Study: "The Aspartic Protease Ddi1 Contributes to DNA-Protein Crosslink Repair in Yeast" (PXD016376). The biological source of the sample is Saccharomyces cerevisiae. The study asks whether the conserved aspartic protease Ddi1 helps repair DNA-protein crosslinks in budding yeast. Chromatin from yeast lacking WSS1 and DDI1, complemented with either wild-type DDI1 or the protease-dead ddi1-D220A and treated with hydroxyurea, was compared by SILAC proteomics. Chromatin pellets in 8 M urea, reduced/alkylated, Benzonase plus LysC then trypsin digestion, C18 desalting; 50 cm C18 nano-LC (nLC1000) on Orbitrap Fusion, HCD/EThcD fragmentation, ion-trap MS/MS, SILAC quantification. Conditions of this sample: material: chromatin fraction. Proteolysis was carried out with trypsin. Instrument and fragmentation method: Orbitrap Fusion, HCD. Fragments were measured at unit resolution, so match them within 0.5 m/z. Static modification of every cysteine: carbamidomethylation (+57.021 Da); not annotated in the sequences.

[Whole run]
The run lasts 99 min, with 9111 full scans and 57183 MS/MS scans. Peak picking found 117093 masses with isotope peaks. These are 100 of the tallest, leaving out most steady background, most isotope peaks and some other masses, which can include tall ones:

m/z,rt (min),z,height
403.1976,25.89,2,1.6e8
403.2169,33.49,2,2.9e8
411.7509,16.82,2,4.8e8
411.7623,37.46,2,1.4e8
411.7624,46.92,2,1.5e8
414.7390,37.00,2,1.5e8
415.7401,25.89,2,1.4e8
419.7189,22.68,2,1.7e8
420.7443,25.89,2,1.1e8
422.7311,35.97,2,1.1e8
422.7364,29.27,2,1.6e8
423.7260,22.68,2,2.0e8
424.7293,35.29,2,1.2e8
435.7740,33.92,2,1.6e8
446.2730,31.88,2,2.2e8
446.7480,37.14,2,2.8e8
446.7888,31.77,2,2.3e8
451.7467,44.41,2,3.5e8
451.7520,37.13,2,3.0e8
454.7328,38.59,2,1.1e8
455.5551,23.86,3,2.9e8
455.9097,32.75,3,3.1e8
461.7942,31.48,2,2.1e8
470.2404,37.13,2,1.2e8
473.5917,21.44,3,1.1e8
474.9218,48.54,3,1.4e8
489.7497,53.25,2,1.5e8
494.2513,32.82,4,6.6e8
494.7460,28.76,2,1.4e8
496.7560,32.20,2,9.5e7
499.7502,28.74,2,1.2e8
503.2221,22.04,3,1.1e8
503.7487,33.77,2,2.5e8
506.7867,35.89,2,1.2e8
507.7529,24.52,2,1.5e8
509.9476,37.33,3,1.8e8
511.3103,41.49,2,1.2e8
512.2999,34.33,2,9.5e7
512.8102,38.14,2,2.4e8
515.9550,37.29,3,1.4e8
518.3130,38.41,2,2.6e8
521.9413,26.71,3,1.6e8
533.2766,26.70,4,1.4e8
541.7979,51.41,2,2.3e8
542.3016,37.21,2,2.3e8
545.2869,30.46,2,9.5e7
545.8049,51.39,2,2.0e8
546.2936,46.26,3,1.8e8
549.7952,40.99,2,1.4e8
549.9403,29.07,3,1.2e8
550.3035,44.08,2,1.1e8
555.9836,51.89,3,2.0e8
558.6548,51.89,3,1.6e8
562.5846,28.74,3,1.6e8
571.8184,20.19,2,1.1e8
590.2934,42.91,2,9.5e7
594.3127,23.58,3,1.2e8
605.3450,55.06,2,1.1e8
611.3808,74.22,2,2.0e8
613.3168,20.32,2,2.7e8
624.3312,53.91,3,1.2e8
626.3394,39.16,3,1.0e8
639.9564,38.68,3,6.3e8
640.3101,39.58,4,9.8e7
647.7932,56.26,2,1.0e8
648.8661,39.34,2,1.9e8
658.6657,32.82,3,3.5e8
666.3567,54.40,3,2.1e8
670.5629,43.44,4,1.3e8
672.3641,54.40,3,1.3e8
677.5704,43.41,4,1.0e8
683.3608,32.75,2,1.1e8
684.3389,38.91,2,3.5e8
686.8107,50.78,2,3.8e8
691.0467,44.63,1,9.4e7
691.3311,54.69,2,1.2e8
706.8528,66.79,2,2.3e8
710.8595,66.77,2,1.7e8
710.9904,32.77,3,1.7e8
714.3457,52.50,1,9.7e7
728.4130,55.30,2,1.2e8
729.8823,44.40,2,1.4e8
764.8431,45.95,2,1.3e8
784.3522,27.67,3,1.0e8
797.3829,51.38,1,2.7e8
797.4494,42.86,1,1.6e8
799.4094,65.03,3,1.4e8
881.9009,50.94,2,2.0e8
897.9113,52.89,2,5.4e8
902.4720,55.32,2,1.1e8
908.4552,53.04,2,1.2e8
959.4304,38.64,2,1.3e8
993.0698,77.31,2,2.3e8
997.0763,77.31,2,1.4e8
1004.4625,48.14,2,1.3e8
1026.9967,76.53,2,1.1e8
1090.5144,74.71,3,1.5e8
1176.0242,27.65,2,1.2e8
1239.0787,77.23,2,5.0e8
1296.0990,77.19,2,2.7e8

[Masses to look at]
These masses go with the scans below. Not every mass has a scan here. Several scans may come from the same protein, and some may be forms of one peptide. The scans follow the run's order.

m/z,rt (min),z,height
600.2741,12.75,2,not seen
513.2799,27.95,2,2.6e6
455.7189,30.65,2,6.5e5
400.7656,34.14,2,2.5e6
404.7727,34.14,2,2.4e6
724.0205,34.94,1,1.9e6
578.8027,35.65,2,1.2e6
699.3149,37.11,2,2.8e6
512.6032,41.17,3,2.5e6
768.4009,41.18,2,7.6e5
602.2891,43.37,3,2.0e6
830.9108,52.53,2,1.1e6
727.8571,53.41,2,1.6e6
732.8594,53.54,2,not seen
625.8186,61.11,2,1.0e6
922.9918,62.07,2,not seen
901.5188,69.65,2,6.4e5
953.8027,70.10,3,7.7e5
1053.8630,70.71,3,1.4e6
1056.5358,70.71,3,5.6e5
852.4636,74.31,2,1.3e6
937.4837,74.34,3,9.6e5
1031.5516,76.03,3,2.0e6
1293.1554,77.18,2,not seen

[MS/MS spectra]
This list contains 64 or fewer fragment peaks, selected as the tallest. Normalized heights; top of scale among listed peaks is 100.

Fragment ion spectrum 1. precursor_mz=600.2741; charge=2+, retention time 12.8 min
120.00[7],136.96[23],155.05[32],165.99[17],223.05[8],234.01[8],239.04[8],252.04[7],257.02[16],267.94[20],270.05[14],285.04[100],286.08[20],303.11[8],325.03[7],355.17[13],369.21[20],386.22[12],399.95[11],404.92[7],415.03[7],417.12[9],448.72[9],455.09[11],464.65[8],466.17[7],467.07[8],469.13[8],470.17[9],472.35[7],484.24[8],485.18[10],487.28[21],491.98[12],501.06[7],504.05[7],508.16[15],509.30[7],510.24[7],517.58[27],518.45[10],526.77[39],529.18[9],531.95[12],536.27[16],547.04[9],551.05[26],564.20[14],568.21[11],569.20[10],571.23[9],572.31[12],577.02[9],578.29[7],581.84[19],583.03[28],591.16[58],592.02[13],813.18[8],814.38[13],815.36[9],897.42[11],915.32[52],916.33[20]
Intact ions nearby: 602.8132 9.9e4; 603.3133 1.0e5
First choice: FHTNTDDVDK(+8) [0.99]
Source protein: EKC/KEOPS complex subunit CGI121 (CGI121, Q03705)
Annotated peaks:
m/z 136.96: y1-H2O
m/z 155.05: y1
m/z 252.04: y2-H2O
m/z 257.02: a2
m/z 270.05: y2
m/z 285.04: b2
m/z 369.21: y3
m/z 386.22: b3
m/z 466.17: y4-H2O
m/z 467.07: y4-NH3
m/z 484.24: y4
m/z 526.77: y9^2
m/z 591.16: precursor-H2O^2
m/z 813.18: b7-H2O
m/z 814.38: y7
m/z 915.32: y8
m/z 916.33: y8 isotope

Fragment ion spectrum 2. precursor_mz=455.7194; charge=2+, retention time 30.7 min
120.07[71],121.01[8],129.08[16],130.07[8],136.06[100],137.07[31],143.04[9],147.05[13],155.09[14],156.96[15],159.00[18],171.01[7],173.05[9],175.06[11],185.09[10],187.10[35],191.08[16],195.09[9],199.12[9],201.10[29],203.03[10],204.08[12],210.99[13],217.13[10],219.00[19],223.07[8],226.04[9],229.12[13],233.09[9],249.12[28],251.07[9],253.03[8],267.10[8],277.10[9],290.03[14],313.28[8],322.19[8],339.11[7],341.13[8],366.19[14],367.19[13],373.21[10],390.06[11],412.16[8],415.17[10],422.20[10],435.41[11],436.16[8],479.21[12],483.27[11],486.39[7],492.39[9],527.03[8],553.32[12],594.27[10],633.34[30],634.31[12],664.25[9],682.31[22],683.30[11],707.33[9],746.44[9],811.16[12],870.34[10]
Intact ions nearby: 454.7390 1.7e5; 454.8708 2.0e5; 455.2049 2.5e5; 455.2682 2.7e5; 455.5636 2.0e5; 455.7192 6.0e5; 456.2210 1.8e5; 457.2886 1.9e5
First choice: VEEYWGK [0.99]
Source protein: Sulfite reductase [NADPH] subunit beta (MET5, P47169)
Annotated peaks:
m/z 129.08: y1-H2O
m/z 136.06: imm Y
m/z 147.05: y1
m/z 159.00: imm W
m/z 187.10: y2-NH3
m/z 201.10: a2
m/z 204.08: y2
m/z 210.99: b2-H2O
m/z 229.12: b2
m/z 277.10: y4^2
m/z 341.13: b3-NH3
m/z 373.21: y3-NH3
m/z 390.06: y3
m/z 553.32: y4
m/z 664.25: y5-H2O
m/z 682.31: y5
m/z 683.30: y5 isotope
m/z 707.33: b5

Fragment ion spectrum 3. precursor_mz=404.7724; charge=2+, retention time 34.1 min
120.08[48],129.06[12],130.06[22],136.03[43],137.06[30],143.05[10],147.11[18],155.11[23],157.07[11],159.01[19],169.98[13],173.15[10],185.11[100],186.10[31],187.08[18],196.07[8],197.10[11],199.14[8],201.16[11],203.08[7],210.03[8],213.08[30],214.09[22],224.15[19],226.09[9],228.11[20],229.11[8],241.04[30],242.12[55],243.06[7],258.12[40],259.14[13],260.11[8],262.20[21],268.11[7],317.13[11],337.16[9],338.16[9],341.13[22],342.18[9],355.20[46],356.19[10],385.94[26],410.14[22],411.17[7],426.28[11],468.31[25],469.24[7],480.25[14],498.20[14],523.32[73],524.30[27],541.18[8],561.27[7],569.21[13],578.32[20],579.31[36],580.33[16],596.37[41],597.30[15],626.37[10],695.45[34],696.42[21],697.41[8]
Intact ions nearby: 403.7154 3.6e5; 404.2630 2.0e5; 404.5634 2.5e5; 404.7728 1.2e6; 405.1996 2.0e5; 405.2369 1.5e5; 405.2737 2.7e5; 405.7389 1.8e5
First choice: IVQLLSK(+8) [0.99]
Source protein: Sulfite reductase [NADPH] subunit beta (MET5, P47169) (or a close relative)
Annotated peaks:
m/z 155.11: y1
m/z 185.11: a2
m/z 213.08: b2
m/z 224.15: y2-H2O
m/z 242.12: y2
m/z 337.16: y3-H2O
m/z 341.13: b3
m/z 355.20: y3
m/z 356.19: y3 isotope
m/z 468.31: y4
m/z 469.24: y4 isotope
m/z 578.32: y5-H2O
m/z 596.37: y5
m/z 597.30: y5 isotope
m/z 695.45: y6

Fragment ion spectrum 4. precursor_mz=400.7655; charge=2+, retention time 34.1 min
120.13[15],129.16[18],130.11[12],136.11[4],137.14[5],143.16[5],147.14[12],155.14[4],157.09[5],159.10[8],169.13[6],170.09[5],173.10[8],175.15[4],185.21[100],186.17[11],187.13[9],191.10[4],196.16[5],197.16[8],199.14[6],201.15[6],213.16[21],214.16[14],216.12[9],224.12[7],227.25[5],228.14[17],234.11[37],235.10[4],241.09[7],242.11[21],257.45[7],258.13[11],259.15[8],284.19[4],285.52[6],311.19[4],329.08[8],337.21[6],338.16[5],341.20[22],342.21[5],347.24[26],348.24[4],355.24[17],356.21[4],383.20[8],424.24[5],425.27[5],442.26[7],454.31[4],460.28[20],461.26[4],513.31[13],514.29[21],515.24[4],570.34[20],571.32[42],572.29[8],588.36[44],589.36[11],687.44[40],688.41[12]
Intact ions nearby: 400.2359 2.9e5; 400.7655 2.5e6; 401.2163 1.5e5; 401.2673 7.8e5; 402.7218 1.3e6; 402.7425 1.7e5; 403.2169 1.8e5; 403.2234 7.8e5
Compared with scan 3, this peptide measures about 8.01 Da lighter. Shared peaks include that scan's b2 and b3. Moved by the same mass: scan 3's y1 to 147.14, y2 to 234.11, y3 to 347.24, y4 to 460.28, y5 to 588.36.
First choice: IVQLLSK [0.90]; or IVQTLVK [0.05]
Another sequence also explains some of the peaks.
Source protein: Sulfite reductase [NADPH] subunit beta (MET5, P47169) (or a close relative)
Annotated peaks (first sequence):
m/z 129.16: y1-H2O
m/z 147.14: y1
m/z 185.21: a2
m/z 213.16: b2
m/z 216.12: y2-H2O
m/z 234.11: y2
m/z 341.20: b3
m/z 347.24: y3
m/z 442.26: y4-H2O
m/z 454.31: b4
m/z 460.28: y4
m/z 461.26: y4 isotope
m/z 570.34: y5-H2O
m/z 571.32: y5-NH3
m/z 572.29: y5-NH3 isotope
m/z 588.36: y5
m/z 589.36: y5 isotope
m/z 687.44: y6
m/z 688.41: y6 isotope

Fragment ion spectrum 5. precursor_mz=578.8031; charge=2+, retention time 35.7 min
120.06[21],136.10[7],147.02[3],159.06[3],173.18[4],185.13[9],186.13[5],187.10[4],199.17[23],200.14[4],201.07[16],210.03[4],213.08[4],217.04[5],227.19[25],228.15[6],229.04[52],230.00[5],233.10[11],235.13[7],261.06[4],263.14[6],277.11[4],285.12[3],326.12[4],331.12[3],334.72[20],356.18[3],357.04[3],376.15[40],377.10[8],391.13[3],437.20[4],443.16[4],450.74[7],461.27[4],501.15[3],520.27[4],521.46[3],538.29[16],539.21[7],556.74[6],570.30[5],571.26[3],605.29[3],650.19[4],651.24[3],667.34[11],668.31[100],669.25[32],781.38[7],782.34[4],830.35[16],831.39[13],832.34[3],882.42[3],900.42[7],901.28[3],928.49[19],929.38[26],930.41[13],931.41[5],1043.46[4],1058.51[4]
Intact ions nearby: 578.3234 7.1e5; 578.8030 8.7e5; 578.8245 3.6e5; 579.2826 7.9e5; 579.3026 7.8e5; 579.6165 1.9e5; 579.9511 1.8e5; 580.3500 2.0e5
First choice: VEFIPQSGNR(+10) [0.99]
Source protein: Cysteine--tRNA ligase (YNL247W, P53852)
Annotated peaks:
m/z 120.06: imm F
m/z 185.13: y1
m/z 201.07: a2
m/z 229.04: b2
m/z 334.72: y6^2
m/z 356.18: y3
m/z 376.15: b3
m/z 377.10: b3 isotope
m/z 443.16: y4
m/z 461.27: a4
m/z 668.31: y6
m/z 669.25: y6 isotope
m/z 781.38: y7
m/z 782.34: y7 isotope
m/z 830.35: a8
m/z 928.49: y8

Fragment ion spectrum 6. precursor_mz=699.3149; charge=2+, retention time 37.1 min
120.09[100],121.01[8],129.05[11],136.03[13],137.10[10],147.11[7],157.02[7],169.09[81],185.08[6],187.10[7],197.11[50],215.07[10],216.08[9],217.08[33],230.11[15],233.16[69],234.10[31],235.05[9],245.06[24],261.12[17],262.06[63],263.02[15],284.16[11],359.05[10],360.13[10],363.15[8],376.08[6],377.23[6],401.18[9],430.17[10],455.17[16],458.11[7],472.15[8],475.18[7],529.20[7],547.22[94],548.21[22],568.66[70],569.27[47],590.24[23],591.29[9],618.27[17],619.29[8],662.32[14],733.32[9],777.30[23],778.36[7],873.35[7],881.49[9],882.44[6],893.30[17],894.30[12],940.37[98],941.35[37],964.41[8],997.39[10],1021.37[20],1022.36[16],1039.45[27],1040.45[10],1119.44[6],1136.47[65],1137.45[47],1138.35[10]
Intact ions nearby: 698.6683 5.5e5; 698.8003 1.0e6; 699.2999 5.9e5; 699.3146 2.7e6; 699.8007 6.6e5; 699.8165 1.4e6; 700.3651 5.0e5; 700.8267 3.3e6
First choice: FNPVYDDPSTDK [0.99]
Source protein: Sulfite reductase [NADPH] subunit beta (MET5, P47169)
Annotated peaks:
m/z 129.05: y1-H2O
m/z 136.03: imm Y
m/z 147.11: y1
m/z 245.06: b2-NH3 or y2-NH3
m/z 262.06: b2 or y2
m/z 359.05: b3
m/z 363.15: y3
m/z 430.17: a4
m/z 458.11: b4
m/z 529.20: y5-H2O
m/z 547.22: y5
m/z 548.21: y5 isotope
m/z 568.66: y10^2
m/z 662.32: y6
m/z 777.30: y7
m/z 778.36: y7 isotope
m/z 940.37: y8
m/z 941.35: y8 isotope
m/z 1021.37: y9-H2O
m/z 1039.45: y9
m/z 1040.45: y9 isotope
m/z 1136.47: y10
m/z 1137.45: y10 isotope

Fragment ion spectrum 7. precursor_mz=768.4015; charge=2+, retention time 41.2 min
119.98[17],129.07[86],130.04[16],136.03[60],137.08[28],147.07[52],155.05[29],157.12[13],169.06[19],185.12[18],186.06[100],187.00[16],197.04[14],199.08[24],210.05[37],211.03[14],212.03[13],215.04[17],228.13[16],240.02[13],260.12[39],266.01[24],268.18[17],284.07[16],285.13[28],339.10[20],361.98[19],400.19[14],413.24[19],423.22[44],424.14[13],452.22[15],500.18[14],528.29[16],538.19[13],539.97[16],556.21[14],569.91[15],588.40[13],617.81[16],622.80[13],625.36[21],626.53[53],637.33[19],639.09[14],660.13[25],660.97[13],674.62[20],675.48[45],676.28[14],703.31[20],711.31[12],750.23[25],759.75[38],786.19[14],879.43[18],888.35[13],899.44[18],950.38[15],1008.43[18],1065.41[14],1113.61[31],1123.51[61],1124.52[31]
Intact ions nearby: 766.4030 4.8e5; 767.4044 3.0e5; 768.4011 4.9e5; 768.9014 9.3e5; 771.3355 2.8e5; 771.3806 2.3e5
First choice: ANVKDEEIVDYIK [0.99]
Source protein: Sulfite reductase [NADPH] subunit beta (MET5, P47169)
Annotated peaks:
m/z 129.07: y1-H2O
m/z 136.03: imm Y
m/z 147.07: y1
m/z 169.06: b2-NH3
m/z 186.06: b2
m/z 260.12: y2
m/z 268.18: b3-NH3
m/z 285.13: b3
m/z 413.24: b4
m/z 423.22: y3
m/z 424.14: y3 isotope
m/z 500.18: a5 or b9^2
m/z 528.29: b5
m/z 538.19: y4
m/z 626.53: y10^2
m/z 637.33: y5
m/z 759.75: precursor-H2O^2
m/z 786.19: b7
m/z 879.43: y7
m/z 899.44: b8
m/z 1008.43: y8
m/z 1113.61: b10
m/z 1123.51: y9
m/z 1124.52: y9 isotope

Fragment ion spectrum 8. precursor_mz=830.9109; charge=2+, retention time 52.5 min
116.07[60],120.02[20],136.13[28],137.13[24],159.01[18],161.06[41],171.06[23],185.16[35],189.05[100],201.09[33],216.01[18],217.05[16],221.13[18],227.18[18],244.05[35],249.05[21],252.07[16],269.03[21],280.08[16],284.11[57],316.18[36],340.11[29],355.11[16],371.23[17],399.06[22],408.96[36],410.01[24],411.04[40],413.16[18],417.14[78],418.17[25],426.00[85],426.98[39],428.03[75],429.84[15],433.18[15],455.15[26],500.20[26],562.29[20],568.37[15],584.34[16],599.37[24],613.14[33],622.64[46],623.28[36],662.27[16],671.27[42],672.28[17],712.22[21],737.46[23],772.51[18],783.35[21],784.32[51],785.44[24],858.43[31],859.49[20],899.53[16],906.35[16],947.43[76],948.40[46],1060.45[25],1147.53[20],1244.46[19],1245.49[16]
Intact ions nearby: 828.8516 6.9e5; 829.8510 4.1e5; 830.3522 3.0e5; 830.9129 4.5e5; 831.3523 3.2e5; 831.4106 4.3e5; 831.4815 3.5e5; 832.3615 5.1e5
First choice: TSLDPSLYLSEDANK(+8) [0.99]
Source protein: Sulfite reductase [NADPH] subunit beta (MET5, P47169)
Annotated peaks:
m/z 136.13: imm Y
m/z 161.06: a2
m/z 171.06: b2-H2O
m/z 189.05: b2
m/z 252.07: y2-NH3
m/z 269.03: y2
m/z 284.11: b3-H2O
m/z 340.11: y3
m/z 399.06: b4-H2O
m/z 417.14: b4
m/z 418.17: b4 isotope
m/z 455.15: y4
m/z 584.34: y5
m/z 622.64: y11^2
m/z 671.27: y6
m/z 672.28: y6 isotope
m/z 784.32: y7
m/z 785.44: y7 isotope
m/z 947.43: y8
m/z 948.40: y8 isotope
m/z 1060.45: y9
m/z 1147.53: y10
m/z 1244.46: y11
m/z 1245.49: y11 isotope

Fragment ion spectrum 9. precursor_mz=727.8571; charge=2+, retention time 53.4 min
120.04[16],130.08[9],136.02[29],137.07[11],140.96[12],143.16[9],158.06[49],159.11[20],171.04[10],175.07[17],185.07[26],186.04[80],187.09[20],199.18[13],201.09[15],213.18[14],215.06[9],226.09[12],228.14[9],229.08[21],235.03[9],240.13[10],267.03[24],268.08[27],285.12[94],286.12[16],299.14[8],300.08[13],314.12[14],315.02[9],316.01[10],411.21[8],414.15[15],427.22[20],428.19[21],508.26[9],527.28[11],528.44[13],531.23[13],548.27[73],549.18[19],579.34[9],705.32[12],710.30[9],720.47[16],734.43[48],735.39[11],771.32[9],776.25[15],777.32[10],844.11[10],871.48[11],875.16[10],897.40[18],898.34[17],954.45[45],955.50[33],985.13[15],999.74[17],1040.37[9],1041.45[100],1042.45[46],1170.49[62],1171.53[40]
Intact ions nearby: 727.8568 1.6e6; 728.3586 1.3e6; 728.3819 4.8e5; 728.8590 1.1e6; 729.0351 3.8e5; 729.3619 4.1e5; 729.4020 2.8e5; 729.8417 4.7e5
First choice: NAVESGYWPLYR [0.99]
Source protein: Sulfite reductase [NADPH] subunit beta (MET5, P47169)
Annotated peaks:
m/z 136.02: imm Y
m/z 158.06: a2
m/z 175.07: y1
m/z 186.04: b2
m/z 267.03: b3-H2O
m/z 268.08: b3-NH3
m/z 285.12: b3
m/z 414.15: b4
m/z 531.23: y4-NH3
m/z 548.27: y4
m/z 549.18: y4 isotope
m/z 734.43: y5
m/z 735.39: y5 isotope
m/z 897.40: y6
m/z 954.45: y7
m/z 955.50: y7 isotope
m/z 1041.45: y8
m/z 1042.45: y8 isotope
m/z 1170.49: y9
m/z 1171.53: y9 isotope

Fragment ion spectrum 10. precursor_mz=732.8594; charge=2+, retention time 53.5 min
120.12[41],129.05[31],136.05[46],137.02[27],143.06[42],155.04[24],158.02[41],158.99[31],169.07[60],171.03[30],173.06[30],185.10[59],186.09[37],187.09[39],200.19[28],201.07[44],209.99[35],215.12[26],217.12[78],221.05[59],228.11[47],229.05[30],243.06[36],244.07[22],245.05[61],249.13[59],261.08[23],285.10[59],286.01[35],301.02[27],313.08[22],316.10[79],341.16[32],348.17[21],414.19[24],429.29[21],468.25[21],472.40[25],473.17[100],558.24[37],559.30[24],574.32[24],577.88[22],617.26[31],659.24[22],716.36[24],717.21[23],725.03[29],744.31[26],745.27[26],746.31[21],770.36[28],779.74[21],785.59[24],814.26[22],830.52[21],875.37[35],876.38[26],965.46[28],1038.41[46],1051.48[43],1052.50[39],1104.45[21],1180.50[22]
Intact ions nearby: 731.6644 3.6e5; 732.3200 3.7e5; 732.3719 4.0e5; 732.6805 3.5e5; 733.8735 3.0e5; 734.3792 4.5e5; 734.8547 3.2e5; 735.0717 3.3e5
Against scan 9, this peptide measures about 10.00 Da heavier. Shared peaks include that scan's b3 and b4. Shifted by that mass: scan 9's y1 to 185.10, y5 to 744.31, y8 to 1051.48, y9 to 1180.50.
First choice: NAVESGYWPLYR(+10) [0.99]
Source protein: Sulfite reductase [NADPH] subunit beta (MET5, P47169)
Annotated peaks:
m/z 136.05: imm Y
m/z 158.02: a2
m/z 169.07: b2-NH3
m/z 185.10: y1
m/z 285.10: b3
m/z 348.17: y2
m/z 414.19: b4
m/z 473.17: a5
m/z 558.24: b6 or y4
m/z 744.31: y5
m/z 1051.48: y8
m/z 1180.50: y9

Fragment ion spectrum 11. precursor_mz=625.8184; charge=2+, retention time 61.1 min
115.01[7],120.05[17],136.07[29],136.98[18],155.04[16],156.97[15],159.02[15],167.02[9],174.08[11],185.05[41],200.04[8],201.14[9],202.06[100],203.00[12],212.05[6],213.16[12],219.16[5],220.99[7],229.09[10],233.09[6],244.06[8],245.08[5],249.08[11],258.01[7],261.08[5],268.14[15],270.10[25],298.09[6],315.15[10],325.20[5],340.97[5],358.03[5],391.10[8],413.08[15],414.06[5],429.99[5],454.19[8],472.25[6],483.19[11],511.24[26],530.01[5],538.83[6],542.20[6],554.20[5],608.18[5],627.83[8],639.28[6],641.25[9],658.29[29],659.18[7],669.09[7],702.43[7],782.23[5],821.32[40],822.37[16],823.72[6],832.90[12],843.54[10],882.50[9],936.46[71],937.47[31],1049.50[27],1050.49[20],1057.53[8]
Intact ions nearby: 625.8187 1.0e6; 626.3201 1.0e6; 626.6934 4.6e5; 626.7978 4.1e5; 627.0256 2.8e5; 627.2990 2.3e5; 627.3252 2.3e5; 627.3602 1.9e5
First choice: SNIDYFGWIK(+8) [0.99]
Source protein: Sulfite reductase [NADPH] subunit beta (MET5, P47169)
Annotated peaks:
m/z 120.05: imm F
m/z 136.07: imm Y
m/z 155.04: y1
m/z 159.02: imm W
m/z 174.08: a2
m/z 185.05: b2-NH3
m/z 202.06: b2
m/z 268.14: y2
m/z 298.09: b3-NH3
m/z 315.15: b3
m/z 413.08: b4-NH3
m/z 414.06: b4-NH3 isotope
m/z 429.99: b4
m/z 454.19: y3
m/z 511.24: y4
m/z 641.25: y5-NH3
m/z 658.29: y5
m/z 659.18: y5 isotope
m/z 821.32: y6
m/z 822.37: y6 isotope
m/z 936.46: y7
m/z 937.47: y7 isotope
m/z 1049.50: y8
m/z 1050.49: y8 isotope

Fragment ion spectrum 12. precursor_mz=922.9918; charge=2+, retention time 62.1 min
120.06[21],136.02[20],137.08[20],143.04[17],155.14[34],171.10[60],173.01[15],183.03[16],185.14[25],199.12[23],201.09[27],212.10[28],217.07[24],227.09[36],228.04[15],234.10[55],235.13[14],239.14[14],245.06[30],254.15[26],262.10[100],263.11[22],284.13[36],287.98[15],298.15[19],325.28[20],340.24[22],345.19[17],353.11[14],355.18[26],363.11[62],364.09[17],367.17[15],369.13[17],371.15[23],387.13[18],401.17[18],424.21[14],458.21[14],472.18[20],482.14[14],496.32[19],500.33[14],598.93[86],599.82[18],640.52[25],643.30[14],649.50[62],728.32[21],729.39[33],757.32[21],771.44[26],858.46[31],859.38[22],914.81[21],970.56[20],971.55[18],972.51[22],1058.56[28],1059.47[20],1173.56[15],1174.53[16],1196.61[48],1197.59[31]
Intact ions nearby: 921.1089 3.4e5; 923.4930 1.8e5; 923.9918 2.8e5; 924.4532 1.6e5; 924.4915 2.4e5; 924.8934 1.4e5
First choice: VALSEATDSLTNFELVK(+8) [0.99]
Source protein: Sulfite reductase [NADPH] subunit beta (MET5, P47169)
Annotated peaks:
m/z 120.06: imm F
m/z 143.04: a2
m/z 155.14: y1
m/z 171.10: b2
m/z 254.15: y2
m/z 284.13: b3
m/z 353.11: b4-H2O
m/z 367.17: y3
m/z 371.15: b4
m/z 472.18: a5
m/z 482.14: b5-H2O
m/z 496.32: y4
m/z 500.33: b5
m/z 643.30: y5
m/z 757.32: y6
m/z 858.46: y7
m/z 859.38: y7 isotope
m/z 971.55: y8
m/z 1058.56: y9
m/z 1059.47: y9 isotope
m/z 1173.56: y10
m/z 1174.53: a12

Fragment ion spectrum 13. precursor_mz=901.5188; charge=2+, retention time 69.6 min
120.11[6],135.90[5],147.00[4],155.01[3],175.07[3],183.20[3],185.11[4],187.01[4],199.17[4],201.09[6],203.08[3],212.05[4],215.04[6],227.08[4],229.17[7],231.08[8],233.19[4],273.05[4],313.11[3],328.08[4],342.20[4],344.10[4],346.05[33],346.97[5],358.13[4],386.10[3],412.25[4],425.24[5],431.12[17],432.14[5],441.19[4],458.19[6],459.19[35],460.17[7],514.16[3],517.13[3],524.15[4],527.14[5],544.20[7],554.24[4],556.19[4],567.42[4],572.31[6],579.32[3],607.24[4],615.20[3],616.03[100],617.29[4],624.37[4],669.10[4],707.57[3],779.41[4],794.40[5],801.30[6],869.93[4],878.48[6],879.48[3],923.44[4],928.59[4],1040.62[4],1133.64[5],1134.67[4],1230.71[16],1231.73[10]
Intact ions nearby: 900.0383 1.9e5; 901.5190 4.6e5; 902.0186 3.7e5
First choice: TEDIIPPLEGIVIVQR(+10) [0.99]
Source protein: Sulfite reductase [NADPH] subunit beta (MET5, P47169)
Annotated peaks:
m/z 185.11: y1
m/z 203.08: a2
m/z 231.08: b2
m/z 313.11: y2
m/z 328.08: b3-H2O
m/z 346.05: b3
m/z 412.25: y3
m/z 431.12: a4
m/z 441.19: b4-H2O
m/z 459.19: b4
m/z 460.17: b4 isotope
m/z 544.20: a5
m/z 554.24: b5-H2O
m/z 567.42: y10^2
m/z 572.31: b5
m/z 616.03: y11^2
m/z 624.37: y5
m/z 794.40: y7
m/z 879.48: b8
m/z 923.44: y8
m/z 1133.64: y10
m/z 1134.67: y10 isotope
m/z 1230.71: y11
m/z 1231.73: y11 isotope

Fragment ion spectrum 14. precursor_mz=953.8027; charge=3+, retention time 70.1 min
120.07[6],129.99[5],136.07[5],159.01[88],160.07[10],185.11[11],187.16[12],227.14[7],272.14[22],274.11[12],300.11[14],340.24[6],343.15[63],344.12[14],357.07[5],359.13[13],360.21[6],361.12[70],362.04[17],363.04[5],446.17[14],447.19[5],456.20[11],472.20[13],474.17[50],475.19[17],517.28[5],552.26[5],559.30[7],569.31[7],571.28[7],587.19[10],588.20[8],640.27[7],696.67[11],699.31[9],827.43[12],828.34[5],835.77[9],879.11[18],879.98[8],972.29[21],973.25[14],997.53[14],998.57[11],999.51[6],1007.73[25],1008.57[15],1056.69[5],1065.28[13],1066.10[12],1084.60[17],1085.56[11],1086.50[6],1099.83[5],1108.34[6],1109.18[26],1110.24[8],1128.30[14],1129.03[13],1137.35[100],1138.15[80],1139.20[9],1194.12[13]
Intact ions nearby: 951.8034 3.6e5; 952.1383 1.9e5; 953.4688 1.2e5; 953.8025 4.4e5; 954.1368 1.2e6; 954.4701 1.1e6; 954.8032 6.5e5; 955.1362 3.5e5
First choice: SSWLIGSDAWSYDLGHSGIQQVLSSR(+10) [0.99]
Source protein: Sulfite reductase [NADPH] subunit beta (MET5, P47169)
Annotated peaks:
m/z 136.07: imm Y
m/z 159.01: imm W
m/z 185.11: y1
m/z 272.14: y2
m/z 343.15: b3-H2O
m/z 359.13: y3
m/z 361.12: b3
m/z 362.04: b3 isotope
m/z 446.17: a4
m/z 456.20: b4-H2O
m/z 472.20: y4
m/z 474.17: b4
m/z 475.19: b4 isotope
m/z 559.30: a5
m/z 569.31: b5-H2O
m/z 571.28: y5
m/z 587.19: b5
m/z 696.67: y13^2
m/z 699.31: y6
m/z 827.43: y7
m/z 835.77: y15^2
m/z 879.11: y16^2
m/z 972.29: y17^2
m/z 997.53: y9
m/z 998.57: y9 isotope
m/z 1007.73: y18^2
m/z 1065.28: y19^2
m/z 1084.60: y10
m/z 1085.56: y10 isotope
m/z 1137.35: y21^2

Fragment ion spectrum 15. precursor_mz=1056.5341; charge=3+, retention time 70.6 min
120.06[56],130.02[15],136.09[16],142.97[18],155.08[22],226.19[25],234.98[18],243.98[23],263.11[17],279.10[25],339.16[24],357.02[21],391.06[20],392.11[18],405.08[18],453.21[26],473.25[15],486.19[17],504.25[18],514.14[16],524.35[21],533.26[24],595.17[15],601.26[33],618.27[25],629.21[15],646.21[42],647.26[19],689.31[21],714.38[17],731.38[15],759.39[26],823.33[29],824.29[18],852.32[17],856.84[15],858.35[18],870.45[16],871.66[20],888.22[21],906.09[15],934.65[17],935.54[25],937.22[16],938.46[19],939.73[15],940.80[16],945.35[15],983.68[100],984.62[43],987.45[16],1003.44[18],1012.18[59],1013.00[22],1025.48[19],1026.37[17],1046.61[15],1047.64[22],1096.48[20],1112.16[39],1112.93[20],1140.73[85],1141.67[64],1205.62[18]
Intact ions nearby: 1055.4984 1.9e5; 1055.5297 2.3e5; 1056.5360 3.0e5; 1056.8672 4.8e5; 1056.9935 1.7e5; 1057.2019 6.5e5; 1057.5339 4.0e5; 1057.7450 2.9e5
First choice: AAFDQLLEGLSGPPLHVYYASDGGNAANLAK(+8) [0.99]
Source protein: Sulfite reductase [NADPH] subunit beta (MET5, P47169)
Annotated peaks:
m/z 120.06: imm F
m/z 136.09: imm Y
m/z 142.97: b2
m/z 155.08: y1
m/z 226.19: y2
m/z 339.16: y3
m/z 405.08: b4
m/z 453.21: y4
m/z 524.35: y5
m/z 533.26: b5
m/z 595.17: y6
m/z 629.21: b6-NH3
m/z 646.21: b6
m/z 647.26: b6 isotope
m/z 731.38: a7
m/z 759.39: b7
m/z 823.33: y9
m/z 824.29: y9 isotope
m/z 870.45: b8-H2O
m/z 888.22: b8
m/z 938.46: y10
m/z 945.35: b9
m/z 983.68: y19^2
m/z 1012.18: y20^2
m/z 1025.48: y11
m/z 1096.48: y12
m/z 1112.16: y22^2
m/z 1140.73: y23^2

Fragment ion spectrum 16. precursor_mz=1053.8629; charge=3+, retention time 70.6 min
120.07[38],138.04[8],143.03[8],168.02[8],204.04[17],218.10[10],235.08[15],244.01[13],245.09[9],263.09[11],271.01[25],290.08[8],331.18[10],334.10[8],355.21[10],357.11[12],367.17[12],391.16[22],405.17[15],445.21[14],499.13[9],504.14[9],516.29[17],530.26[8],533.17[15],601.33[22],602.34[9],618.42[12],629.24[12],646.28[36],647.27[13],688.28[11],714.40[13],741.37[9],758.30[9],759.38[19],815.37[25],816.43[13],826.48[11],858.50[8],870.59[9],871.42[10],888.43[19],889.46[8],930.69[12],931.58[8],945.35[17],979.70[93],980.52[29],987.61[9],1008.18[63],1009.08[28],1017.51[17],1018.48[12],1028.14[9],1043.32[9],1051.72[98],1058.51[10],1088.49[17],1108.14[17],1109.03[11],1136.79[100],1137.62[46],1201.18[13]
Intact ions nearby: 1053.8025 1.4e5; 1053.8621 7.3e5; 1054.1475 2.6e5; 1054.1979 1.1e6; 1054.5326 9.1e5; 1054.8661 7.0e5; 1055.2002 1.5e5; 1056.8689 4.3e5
Against scan 15, the neutral mass is about 8.01 Da lighter. Recurring here: that scan's b2, b4, b5, b6, b7, b8 and b9. Moved by the same mass: scan 15's y2 to 218.10, y3 to 331.18, y4 to 445.21, y5 to 516.29, y9 to 815.37.
First choice: AAFDQLLEGLSGPPLHVYYASDGGNAANLAK [0.99]
Source protein: Sulfite reductase [NADPH] subunit beta (MET5, P47169)
Annotated peaks:
m/z 120.07: imm F
m/z 143.03: b2
m/z 218.10: y2
m/z 290.08: b3
m/z 331.18: y3
m/z 405.17: b4
m/z 445.21: y4
m/z 516.29: y5
m/z 533.17: b5
m/z 629.24: b6-NH3
m/z 646.28: b6
m/z 647.27: b6 isotope
m/z 741.37: b7-H2O or y8-NH3
m/z 758.30: y8
m/z 759.38: b7
m/z 815.37: y9
m/z 816.43: y9 isotope
m/z 871.42: b8-NH3
m/z 888.43: b8
m/z 889.46: b8 isotope
m/z 945.35: b9
m/z 979.70: y19^2
m/z 1008.18: y20^2
m/z 1017.51: y11
m/z 1018.48: y11 isotope
m/z 1051.72: y21^2
m/z 1058.51: b10
m/z 1088.49: y12
m/z 1108.14: y22^2
m/z 1136.79: y23^2
m/z 1201.18: y24^2

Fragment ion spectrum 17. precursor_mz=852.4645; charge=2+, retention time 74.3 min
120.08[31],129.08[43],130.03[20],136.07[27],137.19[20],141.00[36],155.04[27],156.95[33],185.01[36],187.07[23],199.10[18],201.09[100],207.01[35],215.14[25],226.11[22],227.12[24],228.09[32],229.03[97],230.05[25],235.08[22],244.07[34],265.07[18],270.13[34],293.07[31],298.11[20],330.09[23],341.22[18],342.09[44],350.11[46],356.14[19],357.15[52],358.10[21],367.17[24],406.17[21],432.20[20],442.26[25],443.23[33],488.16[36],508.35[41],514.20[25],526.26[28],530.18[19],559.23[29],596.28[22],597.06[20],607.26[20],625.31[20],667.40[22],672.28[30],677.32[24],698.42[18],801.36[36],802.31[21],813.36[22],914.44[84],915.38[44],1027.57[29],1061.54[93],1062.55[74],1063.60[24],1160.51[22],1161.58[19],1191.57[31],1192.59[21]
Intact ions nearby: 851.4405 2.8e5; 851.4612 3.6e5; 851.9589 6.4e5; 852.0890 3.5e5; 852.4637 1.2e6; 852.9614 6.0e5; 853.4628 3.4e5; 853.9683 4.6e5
First choice: DILTTVFTDETTLVK(+8) [0.99]
Source protein: Sulfite reductase [NADPH] subunit beta (MET5, P47169)
Annotated peaks:
m/z 120.08: imm F
m/z 155.04: y1
m/z 201.09: a2
m/z 229.03: b2
m/z 342.09: b3
m/z 367.17: y3
m/z 443.23: b4
m/z 526.26: b5-H2O
m/z 625.31: b6-H2O
m/z 698.42: y6
m/z 813.36: y7
m/z 914.44: y8
m/z 915.38: y8 isotope
m/z 1061.54: y9
m/z 1062.55: y9 isotope
m/z 1160.51: y10
m/z 1161.58: y10 isotope

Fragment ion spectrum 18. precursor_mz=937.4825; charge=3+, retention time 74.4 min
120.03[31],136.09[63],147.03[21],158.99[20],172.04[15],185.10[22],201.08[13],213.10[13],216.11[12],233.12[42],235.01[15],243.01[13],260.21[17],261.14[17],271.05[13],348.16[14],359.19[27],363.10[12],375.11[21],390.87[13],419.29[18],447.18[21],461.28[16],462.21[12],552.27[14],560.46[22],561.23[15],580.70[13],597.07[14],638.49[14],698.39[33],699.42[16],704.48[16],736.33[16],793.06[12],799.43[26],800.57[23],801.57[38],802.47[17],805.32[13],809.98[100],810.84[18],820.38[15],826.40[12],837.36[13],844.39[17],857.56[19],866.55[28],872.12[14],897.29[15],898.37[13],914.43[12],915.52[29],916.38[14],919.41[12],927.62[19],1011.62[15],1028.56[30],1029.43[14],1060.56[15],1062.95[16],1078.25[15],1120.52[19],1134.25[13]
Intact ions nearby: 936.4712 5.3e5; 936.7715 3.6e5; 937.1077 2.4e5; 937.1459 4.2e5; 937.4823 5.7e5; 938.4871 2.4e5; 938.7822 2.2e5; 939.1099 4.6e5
First choice: YNGPSIVLAYLPYNSENDTPLEVLK isolated at M+1 [0.90]
Source protein: Sulfite reductase [NADPH] subunit beta (MET5, P47169)
Annotated peaks:
m/z 136.09: imm Y
m/z 147.03: y1
m/z 260.21: y2
m/z 359.19: y3
m/z 698.39: y6
m/z 699.42: y6 isotope
m/z 799.43: y7
m/z 809.98: y14^2
m/z 826.40: b8-H2O
m/z 844.39: b8
m/z 866.55: y15^2
m/z 914.43: y8
m/z 915.52: b9
m/z 916.38: b9 isotope
m/z 1028.56: y9
m/z 1029.43: y9 isotope

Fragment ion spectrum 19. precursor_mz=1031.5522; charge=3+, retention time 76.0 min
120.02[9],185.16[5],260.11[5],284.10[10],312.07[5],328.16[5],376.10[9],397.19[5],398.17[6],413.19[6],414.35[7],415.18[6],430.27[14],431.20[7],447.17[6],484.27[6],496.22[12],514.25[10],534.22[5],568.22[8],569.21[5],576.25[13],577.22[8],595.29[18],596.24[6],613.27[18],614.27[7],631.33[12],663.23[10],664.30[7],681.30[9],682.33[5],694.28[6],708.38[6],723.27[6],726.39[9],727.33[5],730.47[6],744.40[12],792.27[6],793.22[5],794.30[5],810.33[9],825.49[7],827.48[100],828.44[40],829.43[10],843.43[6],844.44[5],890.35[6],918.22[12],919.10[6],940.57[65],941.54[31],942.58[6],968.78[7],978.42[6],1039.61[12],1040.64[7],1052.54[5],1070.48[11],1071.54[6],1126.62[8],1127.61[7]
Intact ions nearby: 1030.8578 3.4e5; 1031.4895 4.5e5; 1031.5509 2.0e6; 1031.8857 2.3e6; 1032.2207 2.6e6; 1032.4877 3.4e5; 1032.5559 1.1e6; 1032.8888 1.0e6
First choice: ESITTVIVNLSPYDAEFSSVLPSNVGLIK [0.99]
Source protein: Sulfite reductase [NADPH] subunit beta (MET5, P47169)
Annotated peaks:
m/z 120.02: imm F
m/z 260.11: y2
m/z 312.07: b3-H2O
m/z 414.35: y8^2
m/z 430.27: y4
m/z 514.25: b5-H2O
m/z 613.27: b6-H2O
m/z 614.27: b6-H2O isotope
m/z 631.33: b6
m/z 726.39: b7-H2O
m/z 727.33: b7-H2O isotope
m/z 730.47: y7
m/z 744.40: b7
m/z 825.49: b8-H2O
m/z 827.48: y8
m/z 828.44: y8 isotope
m/z 843.43: b8
m/z 940.57: y9
m/z 941.54: y9 isotope
m/z 1039.61: y10
m/z 1040.64: y10 isotope
m/z 1052.54: b10-H2O
m/z 1070.48: b10
m/z 1071.54: b10 isotope
m/z 1126.62: y11
m/z 1127.61: y11 isotope

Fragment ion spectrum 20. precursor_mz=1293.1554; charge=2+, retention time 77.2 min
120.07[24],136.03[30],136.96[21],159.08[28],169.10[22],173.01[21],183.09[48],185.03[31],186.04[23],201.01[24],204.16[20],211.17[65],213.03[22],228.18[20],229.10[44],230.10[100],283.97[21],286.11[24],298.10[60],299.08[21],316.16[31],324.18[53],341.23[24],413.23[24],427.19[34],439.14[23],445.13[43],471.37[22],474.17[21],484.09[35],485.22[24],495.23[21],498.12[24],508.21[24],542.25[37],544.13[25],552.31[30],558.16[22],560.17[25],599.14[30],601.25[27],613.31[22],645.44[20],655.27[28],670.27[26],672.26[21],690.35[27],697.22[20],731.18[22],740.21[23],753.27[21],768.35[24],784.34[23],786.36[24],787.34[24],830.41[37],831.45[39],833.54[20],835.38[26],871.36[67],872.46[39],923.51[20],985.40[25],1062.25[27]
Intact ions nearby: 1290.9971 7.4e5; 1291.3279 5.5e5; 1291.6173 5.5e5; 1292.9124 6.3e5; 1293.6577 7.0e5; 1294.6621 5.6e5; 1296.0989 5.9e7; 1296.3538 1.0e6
First choice: DLSFPILISSDLQTAISNADSSYK [0.90]
Source protein: Sulfite reductase [NADPH] subunit beta (MET5, P47169)
Annotated peaks:
m/z 120.07: imm F
m/z 136.03: imm Y
m/z 201.01: a2
m/z 211.17: b2-H2O
m/z 229.10: b2
m/z 298.10: b3-H2O
m/z 316.16: b3
m/z 445.13: b4-H2O
m/z 484.09: y4
m/z 542.25: b5-H2O
m/z 560.17: b5
m/z 599.14: y5
m/z 645.44: a6
m/z 655.27: b6-H2O
m/z 670.27: y6
m/z 768.35: b7-H2O
m/z 784.34: y7
m/z 786.36: b7
m/z 871.36: y8
m/z 872.46: y8 isotope
m/z 1062.25: y20^2

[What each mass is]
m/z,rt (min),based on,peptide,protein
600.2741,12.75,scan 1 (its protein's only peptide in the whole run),FHTNTDDVDK(+8),CGI121 (rests on one peptide)
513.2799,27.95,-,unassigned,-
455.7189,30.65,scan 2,VEEYWGK,MET5
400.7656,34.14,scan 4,IVQLLSK,MET5 (or a close relative)
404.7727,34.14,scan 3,IVQLLSK(+8),MET5 (or a close relative)
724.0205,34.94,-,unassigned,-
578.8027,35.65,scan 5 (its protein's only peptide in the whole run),VEFIPQSGNR(+10),YNL247W (rests on one peptide)
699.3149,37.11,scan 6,FNPVYDDPSTDK,MET5
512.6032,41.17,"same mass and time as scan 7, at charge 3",ANVKDEEIVDYIK,MET5
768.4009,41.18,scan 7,ANVKDEEIVDYIK,MET5
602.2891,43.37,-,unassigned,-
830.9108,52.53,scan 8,TSLDPSLYLSEDANK(+8),MET5
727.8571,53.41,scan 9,NAVESGYWPLYR,MET5
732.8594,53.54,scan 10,NAVESGYWPLYR(+10),MET5
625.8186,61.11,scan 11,SNIDYFGWIK(+8),MET5
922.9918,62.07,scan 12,VALSEATDSLTNFELVK(+8),MET5
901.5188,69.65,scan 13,TEDIIPPLEGIVIVQR(+10),MET5
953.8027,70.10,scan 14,SSWLIGSDAWSYDLGHSGIQQVLSSR(+10),MET5
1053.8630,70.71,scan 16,AAFDQLLEGLSGPPLHVYYASDGGNAANLAK,MET5
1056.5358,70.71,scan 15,AAFDQLLEGLSGPPLHVYYASDGGNAANLAK(+8),MET5
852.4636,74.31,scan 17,DILTTVFTDETTLVK(+8),MET5
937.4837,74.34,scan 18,YNGPSIVLAYLPYNSENDTPLEVLK isolated at M+1,MET5
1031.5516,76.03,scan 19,ESITTVIVNLSPYDAEFSSVLPSNVGLIK,MET5
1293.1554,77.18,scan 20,DLSFPILISSDLQTAISNADSSYK,MET5

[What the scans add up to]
- Scans 2, 3, 4, 6, 7, 8, 9, 10, 11, 12, 13, 14, 15, 16, 17, 18, 19 and 20: 15 peptides of Sulfite reductase [NADPH] subunit beta (MET5, P47169). These scans cover residues 68-82, 115-138, 180-196, 199-227, 401-422, 476-501, 561-585, 589-612, 668-698, 1140-1155, 1184-1190, 1202-1211 and 1386-1398 of its 1442 residues. 1 of the peptides could also come from a close relative.